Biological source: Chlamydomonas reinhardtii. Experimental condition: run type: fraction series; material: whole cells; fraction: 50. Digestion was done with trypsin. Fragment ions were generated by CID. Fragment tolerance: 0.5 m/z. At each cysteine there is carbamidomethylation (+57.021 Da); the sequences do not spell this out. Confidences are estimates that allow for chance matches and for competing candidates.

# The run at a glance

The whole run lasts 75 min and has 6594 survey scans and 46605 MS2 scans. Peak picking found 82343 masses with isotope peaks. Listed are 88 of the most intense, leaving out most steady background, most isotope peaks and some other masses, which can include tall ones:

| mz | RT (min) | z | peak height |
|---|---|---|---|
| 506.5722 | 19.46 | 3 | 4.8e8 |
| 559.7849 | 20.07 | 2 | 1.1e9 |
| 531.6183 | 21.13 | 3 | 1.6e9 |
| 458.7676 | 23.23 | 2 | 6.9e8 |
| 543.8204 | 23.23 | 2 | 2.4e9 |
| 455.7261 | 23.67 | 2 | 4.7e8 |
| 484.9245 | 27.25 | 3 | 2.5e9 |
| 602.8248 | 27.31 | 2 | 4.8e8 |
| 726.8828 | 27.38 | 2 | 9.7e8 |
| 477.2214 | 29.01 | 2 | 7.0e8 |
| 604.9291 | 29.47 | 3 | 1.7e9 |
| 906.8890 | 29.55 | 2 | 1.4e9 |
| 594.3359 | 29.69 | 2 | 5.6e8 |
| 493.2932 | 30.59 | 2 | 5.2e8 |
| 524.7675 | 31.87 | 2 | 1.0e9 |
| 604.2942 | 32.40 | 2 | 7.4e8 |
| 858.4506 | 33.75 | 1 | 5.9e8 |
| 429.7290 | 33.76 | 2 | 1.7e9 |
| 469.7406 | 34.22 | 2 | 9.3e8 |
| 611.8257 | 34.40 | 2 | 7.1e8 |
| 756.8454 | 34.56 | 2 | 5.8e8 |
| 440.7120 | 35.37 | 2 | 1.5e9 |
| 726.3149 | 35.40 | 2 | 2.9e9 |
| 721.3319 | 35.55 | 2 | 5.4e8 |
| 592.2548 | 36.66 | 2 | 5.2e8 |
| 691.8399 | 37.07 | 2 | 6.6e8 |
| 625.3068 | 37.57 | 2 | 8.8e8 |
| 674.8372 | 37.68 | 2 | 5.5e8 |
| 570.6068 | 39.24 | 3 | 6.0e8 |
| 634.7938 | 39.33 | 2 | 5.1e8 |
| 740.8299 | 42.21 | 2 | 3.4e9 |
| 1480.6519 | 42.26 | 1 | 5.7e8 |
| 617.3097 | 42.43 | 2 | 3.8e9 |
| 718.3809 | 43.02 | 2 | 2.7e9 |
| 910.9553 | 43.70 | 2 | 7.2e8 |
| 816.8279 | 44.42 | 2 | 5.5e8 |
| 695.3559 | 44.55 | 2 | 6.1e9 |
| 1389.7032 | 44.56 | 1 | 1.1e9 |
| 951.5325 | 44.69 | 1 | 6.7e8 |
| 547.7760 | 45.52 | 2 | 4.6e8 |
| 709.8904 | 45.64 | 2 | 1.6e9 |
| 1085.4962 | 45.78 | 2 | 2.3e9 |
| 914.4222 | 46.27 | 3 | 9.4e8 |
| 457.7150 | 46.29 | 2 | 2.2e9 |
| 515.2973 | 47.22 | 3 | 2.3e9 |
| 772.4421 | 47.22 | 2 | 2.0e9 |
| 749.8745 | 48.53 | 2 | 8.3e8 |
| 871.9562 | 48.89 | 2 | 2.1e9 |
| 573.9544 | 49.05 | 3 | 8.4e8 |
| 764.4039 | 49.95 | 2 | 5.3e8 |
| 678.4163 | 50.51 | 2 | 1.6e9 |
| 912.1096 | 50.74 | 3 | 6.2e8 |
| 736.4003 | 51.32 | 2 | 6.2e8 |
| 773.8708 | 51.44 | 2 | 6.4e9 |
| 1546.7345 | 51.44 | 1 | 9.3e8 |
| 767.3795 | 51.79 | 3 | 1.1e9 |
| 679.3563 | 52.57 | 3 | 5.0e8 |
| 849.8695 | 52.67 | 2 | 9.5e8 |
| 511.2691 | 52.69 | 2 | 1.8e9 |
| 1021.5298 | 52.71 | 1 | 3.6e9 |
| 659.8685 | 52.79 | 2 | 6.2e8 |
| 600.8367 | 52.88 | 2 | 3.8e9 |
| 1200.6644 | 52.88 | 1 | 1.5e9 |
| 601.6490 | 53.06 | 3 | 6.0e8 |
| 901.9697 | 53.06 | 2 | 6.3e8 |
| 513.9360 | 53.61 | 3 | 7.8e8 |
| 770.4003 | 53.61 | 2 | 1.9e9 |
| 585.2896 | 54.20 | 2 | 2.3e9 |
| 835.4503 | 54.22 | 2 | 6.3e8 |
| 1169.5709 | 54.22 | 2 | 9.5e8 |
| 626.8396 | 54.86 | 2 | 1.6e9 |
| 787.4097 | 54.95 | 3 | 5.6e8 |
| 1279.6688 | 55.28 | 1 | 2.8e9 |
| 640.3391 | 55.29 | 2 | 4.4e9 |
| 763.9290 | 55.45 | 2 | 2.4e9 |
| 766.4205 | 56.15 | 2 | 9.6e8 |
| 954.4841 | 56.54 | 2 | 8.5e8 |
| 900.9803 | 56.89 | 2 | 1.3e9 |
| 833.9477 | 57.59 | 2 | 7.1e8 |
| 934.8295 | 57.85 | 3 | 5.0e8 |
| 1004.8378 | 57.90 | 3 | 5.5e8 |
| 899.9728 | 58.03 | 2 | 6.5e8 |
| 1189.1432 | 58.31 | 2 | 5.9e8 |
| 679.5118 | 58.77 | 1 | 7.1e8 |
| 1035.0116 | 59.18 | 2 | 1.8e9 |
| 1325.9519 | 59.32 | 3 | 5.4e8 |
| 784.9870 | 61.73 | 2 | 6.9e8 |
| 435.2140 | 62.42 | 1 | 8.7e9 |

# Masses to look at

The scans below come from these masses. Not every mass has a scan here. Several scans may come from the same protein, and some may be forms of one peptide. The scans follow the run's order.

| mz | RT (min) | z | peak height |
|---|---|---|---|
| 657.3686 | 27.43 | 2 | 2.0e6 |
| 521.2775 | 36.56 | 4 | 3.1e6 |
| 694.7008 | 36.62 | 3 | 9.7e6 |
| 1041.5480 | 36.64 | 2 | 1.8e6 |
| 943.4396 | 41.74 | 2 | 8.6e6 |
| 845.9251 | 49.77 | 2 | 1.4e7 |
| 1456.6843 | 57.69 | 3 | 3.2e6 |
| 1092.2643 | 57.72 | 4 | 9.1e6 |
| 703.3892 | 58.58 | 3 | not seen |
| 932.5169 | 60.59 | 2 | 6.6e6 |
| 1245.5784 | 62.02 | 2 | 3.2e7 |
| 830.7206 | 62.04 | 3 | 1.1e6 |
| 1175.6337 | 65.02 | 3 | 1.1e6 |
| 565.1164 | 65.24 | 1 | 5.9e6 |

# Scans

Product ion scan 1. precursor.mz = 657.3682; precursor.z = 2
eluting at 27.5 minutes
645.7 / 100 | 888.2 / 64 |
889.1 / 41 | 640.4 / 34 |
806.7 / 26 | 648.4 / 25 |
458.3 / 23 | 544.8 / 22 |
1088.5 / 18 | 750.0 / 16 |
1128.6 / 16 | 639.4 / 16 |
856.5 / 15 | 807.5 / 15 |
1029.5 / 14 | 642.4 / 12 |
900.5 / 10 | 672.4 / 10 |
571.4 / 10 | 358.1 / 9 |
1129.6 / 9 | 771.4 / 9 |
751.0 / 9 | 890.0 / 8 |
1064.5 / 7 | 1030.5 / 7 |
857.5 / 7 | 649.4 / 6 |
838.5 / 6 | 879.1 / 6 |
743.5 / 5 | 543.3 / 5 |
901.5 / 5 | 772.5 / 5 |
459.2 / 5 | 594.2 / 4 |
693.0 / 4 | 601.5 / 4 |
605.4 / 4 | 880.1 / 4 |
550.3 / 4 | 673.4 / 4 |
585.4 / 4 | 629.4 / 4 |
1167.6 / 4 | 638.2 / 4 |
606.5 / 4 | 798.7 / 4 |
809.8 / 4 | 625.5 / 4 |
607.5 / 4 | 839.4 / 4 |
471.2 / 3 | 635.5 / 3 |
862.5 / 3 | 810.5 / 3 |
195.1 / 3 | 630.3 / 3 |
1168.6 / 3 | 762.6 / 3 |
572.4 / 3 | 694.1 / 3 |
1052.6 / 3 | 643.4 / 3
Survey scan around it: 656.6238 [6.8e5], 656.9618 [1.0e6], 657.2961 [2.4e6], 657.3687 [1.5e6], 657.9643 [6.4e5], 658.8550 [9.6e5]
Peak identities: y4 (458.3); y5 (571.4); y6 (672.4); y7 (771.4); y8 (900.5); y9 (1029.5); y10 (1128.6); b5 (543.3); b6 (642.4); b7 (743.5); b8 (856.5); b10 (1052.6); b11 (1167.6); b8-H2O (838.5); precursor-H2O^2 (648.4); y4 13C (459.2); y5 13C (572.4); b6 13C (643.4); y6 13C (673.4); y7 13C (772.5); b8 13C (857.5); y8 13C (901.5); y9 13C (1030.5); y10 13C (1129.6); b11 13C (1168.6)
Sequences that fit:
- GKVEEVTLPVDK	99%
Source protein: Protein arginine N-methyltransferase 1 (PRMT1, A8IEF3)

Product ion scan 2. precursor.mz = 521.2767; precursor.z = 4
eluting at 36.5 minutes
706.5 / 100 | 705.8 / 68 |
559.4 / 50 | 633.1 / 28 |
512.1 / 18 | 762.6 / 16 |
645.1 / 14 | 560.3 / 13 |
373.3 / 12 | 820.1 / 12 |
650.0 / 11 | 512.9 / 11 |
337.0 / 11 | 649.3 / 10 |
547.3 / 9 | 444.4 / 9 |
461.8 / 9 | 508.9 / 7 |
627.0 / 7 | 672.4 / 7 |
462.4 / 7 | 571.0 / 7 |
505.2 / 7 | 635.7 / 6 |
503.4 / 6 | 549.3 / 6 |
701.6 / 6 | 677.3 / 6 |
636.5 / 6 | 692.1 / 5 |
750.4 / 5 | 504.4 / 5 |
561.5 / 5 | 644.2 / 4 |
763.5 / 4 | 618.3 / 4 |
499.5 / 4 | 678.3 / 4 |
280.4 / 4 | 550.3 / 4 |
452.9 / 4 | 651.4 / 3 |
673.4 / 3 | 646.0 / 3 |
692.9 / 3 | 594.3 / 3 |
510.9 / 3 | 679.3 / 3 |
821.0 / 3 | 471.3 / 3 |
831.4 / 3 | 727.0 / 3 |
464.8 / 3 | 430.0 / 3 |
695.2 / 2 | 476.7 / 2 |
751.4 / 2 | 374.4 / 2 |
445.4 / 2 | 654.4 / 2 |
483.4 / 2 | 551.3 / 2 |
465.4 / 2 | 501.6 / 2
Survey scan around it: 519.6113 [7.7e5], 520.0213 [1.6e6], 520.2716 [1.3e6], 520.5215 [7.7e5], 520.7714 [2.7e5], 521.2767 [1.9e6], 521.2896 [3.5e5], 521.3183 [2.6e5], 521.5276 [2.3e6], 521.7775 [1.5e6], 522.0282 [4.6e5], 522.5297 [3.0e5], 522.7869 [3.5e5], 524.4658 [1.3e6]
Peak identities: y3 (373.3); y4 (444.4); y5 (559.4); y6 (672.4); y6^2 (337.0); y17^3 (633.1); b12^2 (649.3); b13^2 (705.8); b14^2 (762.6); b15^2 (820.1); b15^3 (547.3); y3 13C (374.4); y4 13C (445.4); y5 13C (560.3); y6 13C (673.4)
Sequences that fit:
- SVDKPIYNHVSGLIDAPEK	99%
Source protein: Phosphoribulokinase, chloroplastic (PRKA, P19824)

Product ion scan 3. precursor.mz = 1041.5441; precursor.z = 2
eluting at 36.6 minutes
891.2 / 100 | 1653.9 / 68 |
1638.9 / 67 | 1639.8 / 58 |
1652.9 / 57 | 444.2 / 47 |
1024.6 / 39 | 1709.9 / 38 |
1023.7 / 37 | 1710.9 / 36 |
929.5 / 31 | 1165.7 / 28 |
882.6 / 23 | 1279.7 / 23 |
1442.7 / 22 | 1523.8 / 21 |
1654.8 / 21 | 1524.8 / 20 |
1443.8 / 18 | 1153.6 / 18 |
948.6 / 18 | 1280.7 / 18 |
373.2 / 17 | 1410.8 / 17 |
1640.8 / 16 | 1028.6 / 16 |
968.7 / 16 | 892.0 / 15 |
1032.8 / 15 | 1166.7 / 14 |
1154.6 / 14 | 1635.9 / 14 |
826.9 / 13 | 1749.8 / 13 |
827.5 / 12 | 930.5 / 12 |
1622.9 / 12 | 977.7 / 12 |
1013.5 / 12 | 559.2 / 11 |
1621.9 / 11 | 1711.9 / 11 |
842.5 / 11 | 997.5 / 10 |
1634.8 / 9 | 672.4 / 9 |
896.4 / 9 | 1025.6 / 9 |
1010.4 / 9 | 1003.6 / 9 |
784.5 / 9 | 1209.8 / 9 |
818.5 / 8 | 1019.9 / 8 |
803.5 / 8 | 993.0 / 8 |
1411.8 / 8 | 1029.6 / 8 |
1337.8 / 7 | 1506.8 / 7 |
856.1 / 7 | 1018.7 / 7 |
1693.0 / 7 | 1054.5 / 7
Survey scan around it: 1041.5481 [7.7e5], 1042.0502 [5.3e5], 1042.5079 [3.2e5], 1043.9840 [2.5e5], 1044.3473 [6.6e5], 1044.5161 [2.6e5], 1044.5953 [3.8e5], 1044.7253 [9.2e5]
Same neutral mass as scan 2, in a different charge state and at about the same time. Recurring here: scan 2's y3, y4, y5 and y6.
Peak identities: y3 (373.2); y4 (444.2); y5 (559.2); y6 (672.4); y8 (842.5); y9 (929.5); y10 (1028.6); y11 (1165.7); y12 (1279.7); y13 (1442.7); y15 (1652.9); y15^2 (826.9); y16^2 (891.2); y17^2 (948.6); b7 (803.5); b9 (1054.5); b10 (1153.6); b13 (1410.8); b14 (1523.8); b15 (1638.9); b16 (1709.9); b18^2 (968.7); y15-H2O (1634.8); y15-NH3 (1635.9); b14-NH3 (1506.8); b15-NH3 (1621.9); b16-NH3 (1693.0); precursor-H2O^2 (1032.8); y9 13C (930.5); y10 13C (1029.6); b10 13C (1154.6); y11 13C (1166.7); y12 13C (1280.7); b13 13C (1411.8); y13 13C (1443.8); b14 13C (1524.8); b15-NH3 13C (1622.9); b15 13C (1639.8); y15 13C (1653.9); b16 13C (1710.9)
Sequences that fit:
- SVDKPIYNHVSGLIDAPEK	99%
Source protein: Phosphoribulokinase, chloroplastic (PRKA, P19824)

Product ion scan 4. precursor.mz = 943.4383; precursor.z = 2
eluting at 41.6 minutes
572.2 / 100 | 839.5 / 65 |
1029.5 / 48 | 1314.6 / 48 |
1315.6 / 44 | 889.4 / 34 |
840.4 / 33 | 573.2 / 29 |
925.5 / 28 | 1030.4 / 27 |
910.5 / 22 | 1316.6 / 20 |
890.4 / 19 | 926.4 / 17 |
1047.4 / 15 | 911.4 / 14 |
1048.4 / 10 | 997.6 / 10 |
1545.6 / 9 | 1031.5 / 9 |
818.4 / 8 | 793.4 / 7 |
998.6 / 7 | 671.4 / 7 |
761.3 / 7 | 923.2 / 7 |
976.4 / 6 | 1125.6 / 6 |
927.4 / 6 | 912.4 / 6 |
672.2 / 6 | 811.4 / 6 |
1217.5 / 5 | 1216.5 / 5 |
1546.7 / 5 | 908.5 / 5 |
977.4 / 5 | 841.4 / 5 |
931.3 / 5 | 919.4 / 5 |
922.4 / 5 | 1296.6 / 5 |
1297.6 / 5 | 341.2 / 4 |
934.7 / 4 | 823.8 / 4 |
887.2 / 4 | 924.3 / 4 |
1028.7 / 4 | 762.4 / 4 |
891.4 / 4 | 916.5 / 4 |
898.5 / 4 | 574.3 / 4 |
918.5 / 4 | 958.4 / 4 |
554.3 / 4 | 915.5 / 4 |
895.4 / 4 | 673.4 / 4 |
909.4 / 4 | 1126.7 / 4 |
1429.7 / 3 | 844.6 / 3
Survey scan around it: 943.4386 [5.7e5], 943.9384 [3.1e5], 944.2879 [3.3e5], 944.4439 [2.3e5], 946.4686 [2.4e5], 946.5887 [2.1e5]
Peak identities: y5 (572.2); y6 (671.4); y8 (839.5); y9 (910.5); y10 (997.6); y12 (1125.6); b8 (761.3); b9 (818.4); b10 (889.4); b11 (976.4); b12 (1047.4); b15 (1314.6); b11-H2O (958.4); b12-H2O (1029.5); b15-H2O (1296.6); y5 13C (573.2); b8 13C (762.4); y8 13C (840.4); b10 13C (890.4); y9 13C (911.4); y10 13C (998.6); b12-H2O 13C (1030.4); b12 13C (1048.4); y12 13C (1126.7); b15 13C (1315.6)
Sequences that fit:
- (+42.01)-ATAMDTGAGASAPAVPQGDR	90%
Source protein: Protein arginine N-methyltransferase 1 (PRMT1, A8IEF3)

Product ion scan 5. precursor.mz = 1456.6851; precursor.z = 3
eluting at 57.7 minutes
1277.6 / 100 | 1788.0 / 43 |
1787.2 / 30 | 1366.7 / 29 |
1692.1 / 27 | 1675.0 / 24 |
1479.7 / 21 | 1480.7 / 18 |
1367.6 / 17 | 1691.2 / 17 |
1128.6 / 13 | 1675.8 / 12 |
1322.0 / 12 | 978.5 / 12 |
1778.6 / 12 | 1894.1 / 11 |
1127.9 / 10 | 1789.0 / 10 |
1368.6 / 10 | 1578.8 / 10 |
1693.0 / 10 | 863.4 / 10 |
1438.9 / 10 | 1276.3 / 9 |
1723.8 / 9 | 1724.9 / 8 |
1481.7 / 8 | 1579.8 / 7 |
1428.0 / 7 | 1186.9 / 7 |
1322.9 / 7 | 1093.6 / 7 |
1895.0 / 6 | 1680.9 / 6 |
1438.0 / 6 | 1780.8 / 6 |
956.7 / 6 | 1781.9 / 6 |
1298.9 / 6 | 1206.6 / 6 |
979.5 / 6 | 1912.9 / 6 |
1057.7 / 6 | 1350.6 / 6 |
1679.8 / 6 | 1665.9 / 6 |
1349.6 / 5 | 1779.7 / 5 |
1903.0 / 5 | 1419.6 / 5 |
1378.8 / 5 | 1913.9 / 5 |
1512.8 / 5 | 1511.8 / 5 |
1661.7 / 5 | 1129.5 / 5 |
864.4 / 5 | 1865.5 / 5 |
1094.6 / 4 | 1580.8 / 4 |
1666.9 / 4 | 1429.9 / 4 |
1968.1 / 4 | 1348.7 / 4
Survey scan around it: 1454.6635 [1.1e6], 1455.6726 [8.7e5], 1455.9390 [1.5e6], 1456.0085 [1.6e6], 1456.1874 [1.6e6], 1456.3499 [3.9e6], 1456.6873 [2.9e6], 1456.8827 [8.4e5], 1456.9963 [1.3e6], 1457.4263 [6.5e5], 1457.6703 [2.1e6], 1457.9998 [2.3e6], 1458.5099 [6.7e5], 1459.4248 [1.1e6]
Peak identities: y6 (863.4); y7 (978.5); y8 (1093.6); y9 (1206.6); y10 (1366.7); y11 (1479.7); y12 (1578.8); y13 (1679.8); y17^2 (1057.7); y30^2 (1675.0); y32^2 (1787.2); y34^2 (1865.5); b16 (1511.8); b18 (1723.8); y10-H2O (1348.7); y10-NH3 (1349.6); y13-H2O (1661.7); y30-H2O^2 (1665.9); y32-H2O^2 (1778.6); y22^2 or b37^3 (1322.0); y6 13C (864.4); y7 13C (979.5); y8 13C (1094.6); y10-NH3 13C (1350.6); y10 13C (1367.6); y11 13C (1480.7); b16 13C (1512.8); y12 13C (1579.8); y13 13C (1680.9); b18 13C (1724.9)
Sequences that fit:
- MTSIFGGVPKPPAGGNPDSN(+0.98)TLISDMTTVICLDDYHCLDR isolated at M+2	70%
- MTSIFGGVPKPPAGGN(+0.98)PDSNTLISDMTTVICLDDYHCLDR isolated at M+2	15%
- MTSIFGGVPKPPAGGNPDSNTLISDMTTVICLDDYHCLDR isolated at M+3	5%
The extra dalton could be deamidation or an isotope peak.
Source protein: Phosphoribulokinase, chloroplastic (PRKA, P19824)

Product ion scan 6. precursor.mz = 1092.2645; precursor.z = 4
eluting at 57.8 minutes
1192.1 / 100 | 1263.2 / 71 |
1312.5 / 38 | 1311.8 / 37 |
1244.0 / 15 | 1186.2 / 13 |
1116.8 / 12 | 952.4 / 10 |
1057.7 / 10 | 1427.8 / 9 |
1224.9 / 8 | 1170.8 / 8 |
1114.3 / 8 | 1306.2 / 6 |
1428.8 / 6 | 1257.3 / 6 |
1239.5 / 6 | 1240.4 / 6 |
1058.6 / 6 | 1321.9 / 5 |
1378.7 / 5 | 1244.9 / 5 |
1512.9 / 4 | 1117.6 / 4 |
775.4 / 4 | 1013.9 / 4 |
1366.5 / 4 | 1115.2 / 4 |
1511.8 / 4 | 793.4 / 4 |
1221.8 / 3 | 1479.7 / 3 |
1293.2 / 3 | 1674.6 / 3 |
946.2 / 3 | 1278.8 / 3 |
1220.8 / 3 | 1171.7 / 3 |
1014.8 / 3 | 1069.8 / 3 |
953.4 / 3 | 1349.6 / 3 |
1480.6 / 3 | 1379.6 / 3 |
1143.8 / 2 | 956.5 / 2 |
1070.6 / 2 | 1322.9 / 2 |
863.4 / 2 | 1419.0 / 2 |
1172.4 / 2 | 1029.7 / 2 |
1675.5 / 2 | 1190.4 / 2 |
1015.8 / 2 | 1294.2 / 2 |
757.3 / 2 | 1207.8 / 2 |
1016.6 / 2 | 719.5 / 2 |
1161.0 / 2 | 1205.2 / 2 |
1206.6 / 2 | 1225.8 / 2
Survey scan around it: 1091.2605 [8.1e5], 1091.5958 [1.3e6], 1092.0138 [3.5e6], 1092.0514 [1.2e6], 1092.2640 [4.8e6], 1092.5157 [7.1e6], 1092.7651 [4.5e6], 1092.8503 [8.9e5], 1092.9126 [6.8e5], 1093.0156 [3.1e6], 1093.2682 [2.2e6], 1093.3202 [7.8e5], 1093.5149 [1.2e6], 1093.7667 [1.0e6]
Peak identities: y6 (863.4); y9 (1206.6); y10 (1366.5); y11 (1479.7); y17^2 (1057.7); y24^2 (1427.8); y24^3 (952.4); y30^3 (1116.8); y33^3 (1224.9); y34^3 (1244.0); y36^3 (1311.8); b8 (793.4); b16 (1511.8); b26^2 (1293.2); b8-H2O (775.4); y22-H2O^2 or a14 (1312.5); y11 13C (1480.6); b16 13C (1512.9)
Sequences that fit:
- MTSIFGGVPKPPAGGNPDSNTLISDMTTVICLDDYHCLDR isolated at M+1	95%
Source protein: Phosphoribulokinase, chloroplastic (PRKA, P19824)

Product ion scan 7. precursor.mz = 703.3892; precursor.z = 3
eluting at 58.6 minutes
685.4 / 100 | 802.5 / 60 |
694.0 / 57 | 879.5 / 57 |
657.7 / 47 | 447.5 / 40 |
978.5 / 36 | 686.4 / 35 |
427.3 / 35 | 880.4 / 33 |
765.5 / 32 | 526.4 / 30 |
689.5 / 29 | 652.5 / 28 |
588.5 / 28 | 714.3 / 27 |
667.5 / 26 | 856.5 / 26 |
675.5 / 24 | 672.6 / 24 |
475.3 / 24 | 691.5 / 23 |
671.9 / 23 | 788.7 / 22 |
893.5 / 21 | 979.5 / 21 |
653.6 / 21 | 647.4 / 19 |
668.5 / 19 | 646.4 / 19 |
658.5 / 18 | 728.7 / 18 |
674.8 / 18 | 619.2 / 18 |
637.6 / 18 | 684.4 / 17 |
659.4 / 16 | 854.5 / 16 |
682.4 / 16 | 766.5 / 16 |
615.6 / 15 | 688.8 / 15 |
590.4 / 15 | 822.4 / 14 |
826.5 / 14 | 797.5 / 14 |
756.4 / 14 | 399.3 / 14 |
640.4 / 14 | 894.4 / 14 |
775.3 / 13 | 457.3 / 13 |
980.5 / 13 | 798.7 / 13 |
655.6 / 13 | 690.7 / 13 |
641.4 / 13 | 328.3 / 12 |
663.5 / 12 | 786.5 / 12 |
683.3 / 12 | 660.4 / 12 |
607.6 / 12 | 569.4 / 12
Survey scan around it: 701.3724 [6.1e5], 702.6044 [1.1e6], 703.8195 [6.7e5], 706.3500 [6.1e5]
Peak identities: y6 (652.5); y7 (765.5); b5 (569.4); b6 (684.4); b7 (797.5); b7^2 (399.3); b8 (854.5); b12^2 (615.6); b13^2 (671.9); b14^2 (728.7); y16^2 or a8 (826.5); y7 13C (766.5)
Sequences that fit:
- DKIVLDIGCGTGILSLFSAK isolated at M+1	60%
- other	40%
Source protein: Protein arginine N-methyltransferase 1 (PRMT1, A8IEF3), if the peptide is right

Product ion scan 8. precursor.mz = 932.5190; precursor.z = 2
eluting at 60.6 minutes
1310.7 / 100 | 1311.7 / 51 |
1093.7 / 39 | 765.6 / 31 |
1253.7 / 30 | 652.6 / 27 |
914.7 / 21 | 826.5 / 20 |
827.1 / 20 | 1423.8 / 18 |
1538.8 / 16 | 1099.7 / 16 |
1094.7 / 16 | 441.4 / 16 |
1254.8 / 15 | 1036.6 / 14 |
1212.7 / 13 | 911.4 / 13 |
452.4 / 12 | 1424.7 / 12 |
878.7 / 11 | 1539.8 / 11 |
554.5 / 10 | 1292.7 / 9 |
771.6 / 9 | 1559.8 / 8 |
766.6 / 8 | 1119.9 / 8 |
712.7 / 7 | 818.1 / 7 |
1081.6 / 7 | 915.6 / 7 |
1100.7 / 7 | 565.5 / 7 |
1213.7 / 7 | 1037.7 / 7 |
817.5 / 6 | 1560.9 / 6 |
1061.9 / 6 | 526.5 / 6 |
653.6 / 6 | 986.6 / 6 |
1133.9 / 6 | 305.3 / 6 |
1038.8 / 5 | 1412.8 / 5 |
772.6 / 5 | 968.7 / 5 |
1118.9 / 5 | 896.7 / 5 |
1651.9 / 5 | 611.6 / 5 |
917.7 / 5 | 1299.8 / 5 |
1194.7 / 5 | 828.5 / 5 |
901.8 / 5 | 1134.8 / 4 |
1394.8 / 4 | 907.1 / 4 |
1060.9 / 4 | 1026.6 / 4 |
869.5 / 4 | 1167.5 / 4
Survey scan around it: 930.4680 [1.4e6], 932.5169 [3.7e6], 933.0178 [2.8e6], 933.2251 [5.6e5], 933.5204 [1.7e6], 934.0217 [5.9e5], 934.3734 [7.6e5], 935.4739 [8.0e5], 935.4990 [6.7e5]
Peak identities: y3 (305.3); y4 (452.4); y5 (565.5); y6 (652.6); y7 (765.6); y8 (878.7); y10 (1036.6); y11 (1093.7); y12 (1253.7); y13 (1310.7); y14 (1423.8); y15 (1538.8); y16 (1651.9); y16^2 (826.5); b4 (441.4); b5 (554.5); b6 (611.6); b7 (771.6); b8 (828.5); b10 (986.6); b11 (1099.7); b12 (1212.7); b13 (1299.8); b14 (1412.8); b15 (1559.8); y9-H2O (917.7); y13-H2O (1292.7); y16-H2O^2 (817.5); b10-H2O (968.7); b11-H2O (1081.6); b12-H2O (1194.7); b14-H2O (1394.8); a5 (526.5); y6 13C (653.6); y7 13C (766.6); b7 13C (772.6); y10 13C (1037.7); y11 13C (1094.7); b11 13C (1100.7); b12 13C (1213.7); y12 13C (1254.8); y13 13C (1311.7); y14 13C (1424.7); y15 13C (1539.8); b15 13C (1560.9)
Sequences that fit:
- IVLDIGCGTGILSLFSAK	99%
Source protein: Protein arginine N-methyltransferase 1 (PRMT1, A8IEF3)

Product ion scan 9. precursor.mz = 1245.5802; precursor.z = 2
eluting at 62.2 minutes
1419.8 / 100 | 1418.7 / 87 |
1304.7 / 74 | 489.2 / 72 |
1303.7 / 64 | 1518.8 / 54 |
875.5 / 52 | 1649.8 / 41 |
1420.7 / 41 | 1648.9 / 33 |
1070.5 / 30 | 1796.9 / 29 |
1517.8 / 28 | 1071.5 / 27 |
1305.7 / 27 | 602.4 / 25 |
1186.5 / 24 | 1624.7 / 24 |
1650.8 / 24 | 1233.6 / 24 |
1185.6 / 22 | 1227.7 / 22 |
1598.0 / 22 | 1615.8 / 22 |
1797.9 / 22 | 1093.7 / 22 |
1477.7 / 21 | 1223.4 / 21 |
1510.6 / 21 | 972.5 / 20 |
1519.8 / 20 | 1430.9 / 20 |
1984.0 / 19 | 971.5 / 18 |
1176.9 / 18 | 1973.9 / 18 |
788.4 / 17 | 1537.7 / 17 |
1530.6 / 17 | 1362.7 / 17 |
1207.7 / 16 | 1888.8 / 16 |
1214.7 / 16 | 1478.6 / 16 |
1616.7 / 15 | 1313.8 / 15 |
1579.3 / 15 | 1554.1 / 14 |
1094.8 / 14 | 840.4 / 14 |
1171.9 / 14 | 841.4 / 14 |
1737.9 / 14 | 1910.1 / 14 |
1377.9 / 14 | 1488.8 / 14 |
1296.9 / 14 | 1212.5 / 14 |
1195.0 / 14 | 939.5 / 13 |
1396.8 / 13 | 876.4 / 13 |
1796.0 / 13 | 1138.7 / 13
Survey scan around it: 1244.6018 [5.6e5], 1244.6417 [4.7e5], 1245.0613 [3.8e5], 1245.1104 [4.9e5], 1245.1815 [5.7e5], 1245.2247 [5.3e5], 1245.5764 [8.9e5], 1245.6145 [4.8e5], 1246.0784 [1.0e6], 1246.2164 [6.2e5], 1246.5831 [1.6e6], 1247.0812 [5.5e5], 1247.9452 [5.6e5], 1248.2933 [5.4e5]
Peak identities: y4 (489.2); y5 (602.4); y6 (788.4); y7 (875.5); y11 (1233.6); y12 (1362.7); y13 (1477.7); y14 (1624.7); y15 (1737.9); b14 (1615.8); b16 (1888.8); y8-NH3 (971.5); b17-H2O (1984.0); y7 13C (876.4); y13 13C (1478.6); b14 13C (1616.7)
Sequences that fit:
- MFDPVYLFDEGSTISWIPCGR	99%
Source protein: Phosphoribulokinase, chloroplastic (PRKA, P19824)

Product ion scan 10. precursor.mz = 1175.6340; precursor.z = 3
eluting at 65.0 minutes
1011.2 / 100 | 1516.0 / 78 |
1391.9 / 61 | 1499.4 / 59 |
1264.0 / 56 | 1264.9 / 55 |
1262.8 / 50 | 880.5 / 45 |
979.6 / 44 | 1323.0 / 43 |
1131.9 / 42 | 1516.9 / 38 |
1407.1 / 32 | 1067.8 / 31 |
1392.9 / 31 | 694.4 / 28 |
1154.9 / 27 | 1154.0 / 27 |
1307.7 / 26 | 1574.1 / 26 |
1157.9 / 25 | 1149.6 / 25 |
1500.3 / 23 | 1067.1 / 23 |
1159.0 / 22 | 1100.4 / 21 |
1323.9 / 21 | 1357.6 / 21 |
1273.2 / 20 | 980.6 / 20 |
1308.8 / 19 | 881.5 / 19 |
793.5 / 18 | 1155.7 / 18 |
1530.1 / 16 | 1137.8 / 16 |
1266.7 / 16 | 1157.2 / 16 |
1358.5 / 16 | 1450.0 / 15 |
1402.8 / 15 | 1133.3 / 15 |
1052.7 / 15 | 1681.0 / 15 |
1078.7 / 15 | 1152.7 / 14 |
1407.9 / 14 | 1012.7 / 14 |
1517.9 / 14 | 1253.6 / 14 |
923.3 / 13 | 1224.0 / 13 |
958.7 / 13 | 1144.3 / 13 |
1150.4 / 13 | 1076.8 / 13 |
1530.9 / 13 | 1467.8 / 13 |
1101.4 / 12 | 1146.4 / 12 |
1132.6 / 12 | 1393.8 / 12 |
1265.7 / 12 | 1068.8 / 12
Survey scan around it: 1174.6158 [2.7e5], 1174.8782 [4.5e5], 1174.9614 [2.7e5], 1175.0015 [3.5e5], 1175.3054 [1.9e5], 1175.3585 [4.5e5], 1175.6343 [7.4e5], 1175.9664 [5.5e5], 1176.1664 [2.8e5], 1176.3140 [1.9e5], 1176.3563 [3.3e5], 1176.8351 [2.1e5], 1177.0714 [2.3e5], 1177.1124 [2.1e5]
Peak identities: y6 (694.4); y7 (793.5); y8 (880.5); y9 (979.6); y10 (1078.7); y12 (1307.7); y20^2 (1067.1); y21^2 (1131.9); y27^2 (1450.0); b12 (1262.8); b13 (1391.9); b17^2 (923.3); b18^2 (958.7); b20^2 (1052.7); b23^2 (1224.0); b24^2 (1273.2); b25^2 (1323.0); b29^2 (1530.1); y13-H2O (1402.8); b27-H2O^2 (1407.1); y8 13C (881.5); y9 13C (980.6); y12 13C (1308.8); b13 13C (1392.9)
Sequences that fit:
- QLAIAEPLVDIVEPDQIASTIQTVVSVDISTMK isolated at M+1	90%
Source protein: Protein arginine N-methyltransferase 1 (PRMT1, A8IEF3)

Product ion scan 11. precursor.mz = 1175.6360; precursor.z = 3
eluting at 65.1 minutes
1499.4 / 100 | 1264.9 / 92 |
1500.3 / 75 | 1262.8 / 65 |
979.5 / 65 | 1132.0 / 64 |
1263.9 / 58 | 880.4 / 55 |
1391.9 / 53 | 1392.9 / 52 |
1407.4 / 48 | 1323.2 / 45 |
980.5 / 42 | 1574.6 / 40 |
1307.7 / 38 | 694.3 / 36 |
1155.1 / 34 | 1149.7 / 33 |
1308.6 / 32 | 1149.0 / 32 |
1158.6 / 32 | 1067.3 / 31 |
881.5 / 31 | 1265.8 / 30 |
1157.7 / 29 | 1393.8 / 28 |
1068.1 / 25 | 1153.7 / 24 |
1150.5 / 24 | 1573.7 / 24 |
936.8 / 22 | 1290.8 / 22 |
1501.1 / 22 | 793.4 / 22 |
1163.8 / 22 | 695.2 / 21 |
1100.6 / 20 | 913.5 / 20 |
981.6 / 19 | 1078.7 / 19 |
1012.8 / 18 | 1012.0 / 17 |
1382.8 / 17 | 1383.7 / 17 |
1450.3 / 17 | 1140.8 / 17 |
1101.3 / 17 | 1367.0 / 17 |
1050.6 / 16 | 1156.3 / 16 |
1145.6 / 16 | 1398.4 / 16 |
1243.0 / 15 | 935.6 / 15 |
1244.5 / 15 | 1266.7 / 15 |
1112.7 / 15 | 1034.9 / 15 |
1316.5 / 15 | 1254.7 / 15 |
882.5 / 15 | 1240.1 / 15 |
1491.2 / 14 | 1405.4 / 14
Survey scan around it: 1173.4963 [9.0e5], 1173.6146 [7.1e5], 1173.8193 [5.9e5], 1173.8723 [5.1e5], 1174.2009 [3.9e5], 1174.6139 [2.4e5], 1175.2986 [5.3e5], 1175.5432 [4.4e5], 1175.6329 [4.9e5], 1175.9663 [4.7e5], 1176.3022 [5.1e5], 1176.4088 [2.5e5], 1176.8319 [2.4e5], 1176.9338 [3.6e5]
Peak identities: y6 (694.3); y7 (793.4); y8 (880.4); y9 (979.5); y10 (1078.7); y12 (1307.7); y20^2 (1067.3); y21^2 (1132.0); b9 (935.6); b10 (1050.6); b11 (1163.8); b12 (1262.8); b13 (1391.9); b25^2 (1323.2); b30^2 (1573.7); b11-H2O (1145.6); y6 13C (695.2); y8 13C (881.5); y9 13C (980.5); b12 13C (1263.9); y12 13C (1308.6); b13 13C (1392.9)
Sequences that fit:
- QLAIAEPLVDIVEPDQIASTIQTVVSVDISTMK isolated at M+1	75%
- QLAIAEPLVDIVEPDQ(+0.98)IASTIQTVVSVDISTMK	10%
- other	15%
The extra dalton could be deamidation or an isotope peak.
Source protein: Protein arginine N-methyltransferase 1 (PRMT1, A8IEF3)

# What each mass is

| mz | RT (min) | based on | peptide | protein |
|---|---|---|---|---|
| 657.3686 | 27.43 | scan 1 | GKVEEVTLPVDK | PRMT1 |
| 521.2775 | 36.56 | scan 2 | SVDKPIYNHVSGLIDAPEK | PRKA |
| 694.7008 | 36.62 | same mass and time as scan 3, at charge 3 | SVDKPIYNHVSGLIDAPEK | PRKA |
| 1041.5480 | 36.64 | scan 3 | SVDKPIYNHVSGLIDAPEK | PRKA |
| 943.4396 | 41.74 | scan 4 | (+42.01)-ATAMDTGAGASAPAVPQGDR | PRMT1 |
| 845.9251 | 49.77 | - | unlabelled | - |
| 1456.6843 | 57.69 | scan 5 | MTSIFGGVPKPPAGGNPDSN(+0.98)TLISDMTTVICLDDYHCLDR isolated at M+2 (uncertain) | PRKA |
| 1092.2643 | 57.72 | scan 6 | MTSIFGGVPKPPAGGNPDSNTLISDMTTVICLDDYHCLDR isolated at M+1 | PRKA |
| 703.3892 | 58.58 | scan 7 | DKIVLDIGCGTGILSLFSAK isolated at M+1 (uncertain) | PRMT1, if the peptide is right |
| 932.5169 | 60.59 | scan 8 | IVLDIGCGTGILSLFSAK | PRMT1 |
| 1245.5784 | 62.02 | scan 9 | MFDPVYLFDEGSTISWIPCGR | PRKA |
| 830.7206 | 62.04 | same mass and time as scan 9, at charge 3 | MFDPVYLFDEGSTISWIPCGR | PRKA |
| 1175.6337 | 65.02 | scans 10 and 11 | QLAIAEPLVDIVEPDQIASTIQTVVSVDISTMK isolated at M+1 | PRMT1 |
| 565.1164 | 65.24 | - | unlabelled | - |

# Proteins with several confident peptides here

- Scans 1, 4, 8, 10 and 11: 4 peptides of Protein arginine N-methyltransferase 1 (PRMT1, A8IEF3). These scans cover residues 2-21, 65-82, 118-129 and 203-235 of its 345 residues. Scan 7 may belong here too.
- Scans 2, 3, 5, 6 and 9: 3 peptides of Phosphoribulokinase, chloroplastic (PRKA, P19824). These scans cover residues 56-95, 128-146 and 256-276 of its 375 residues.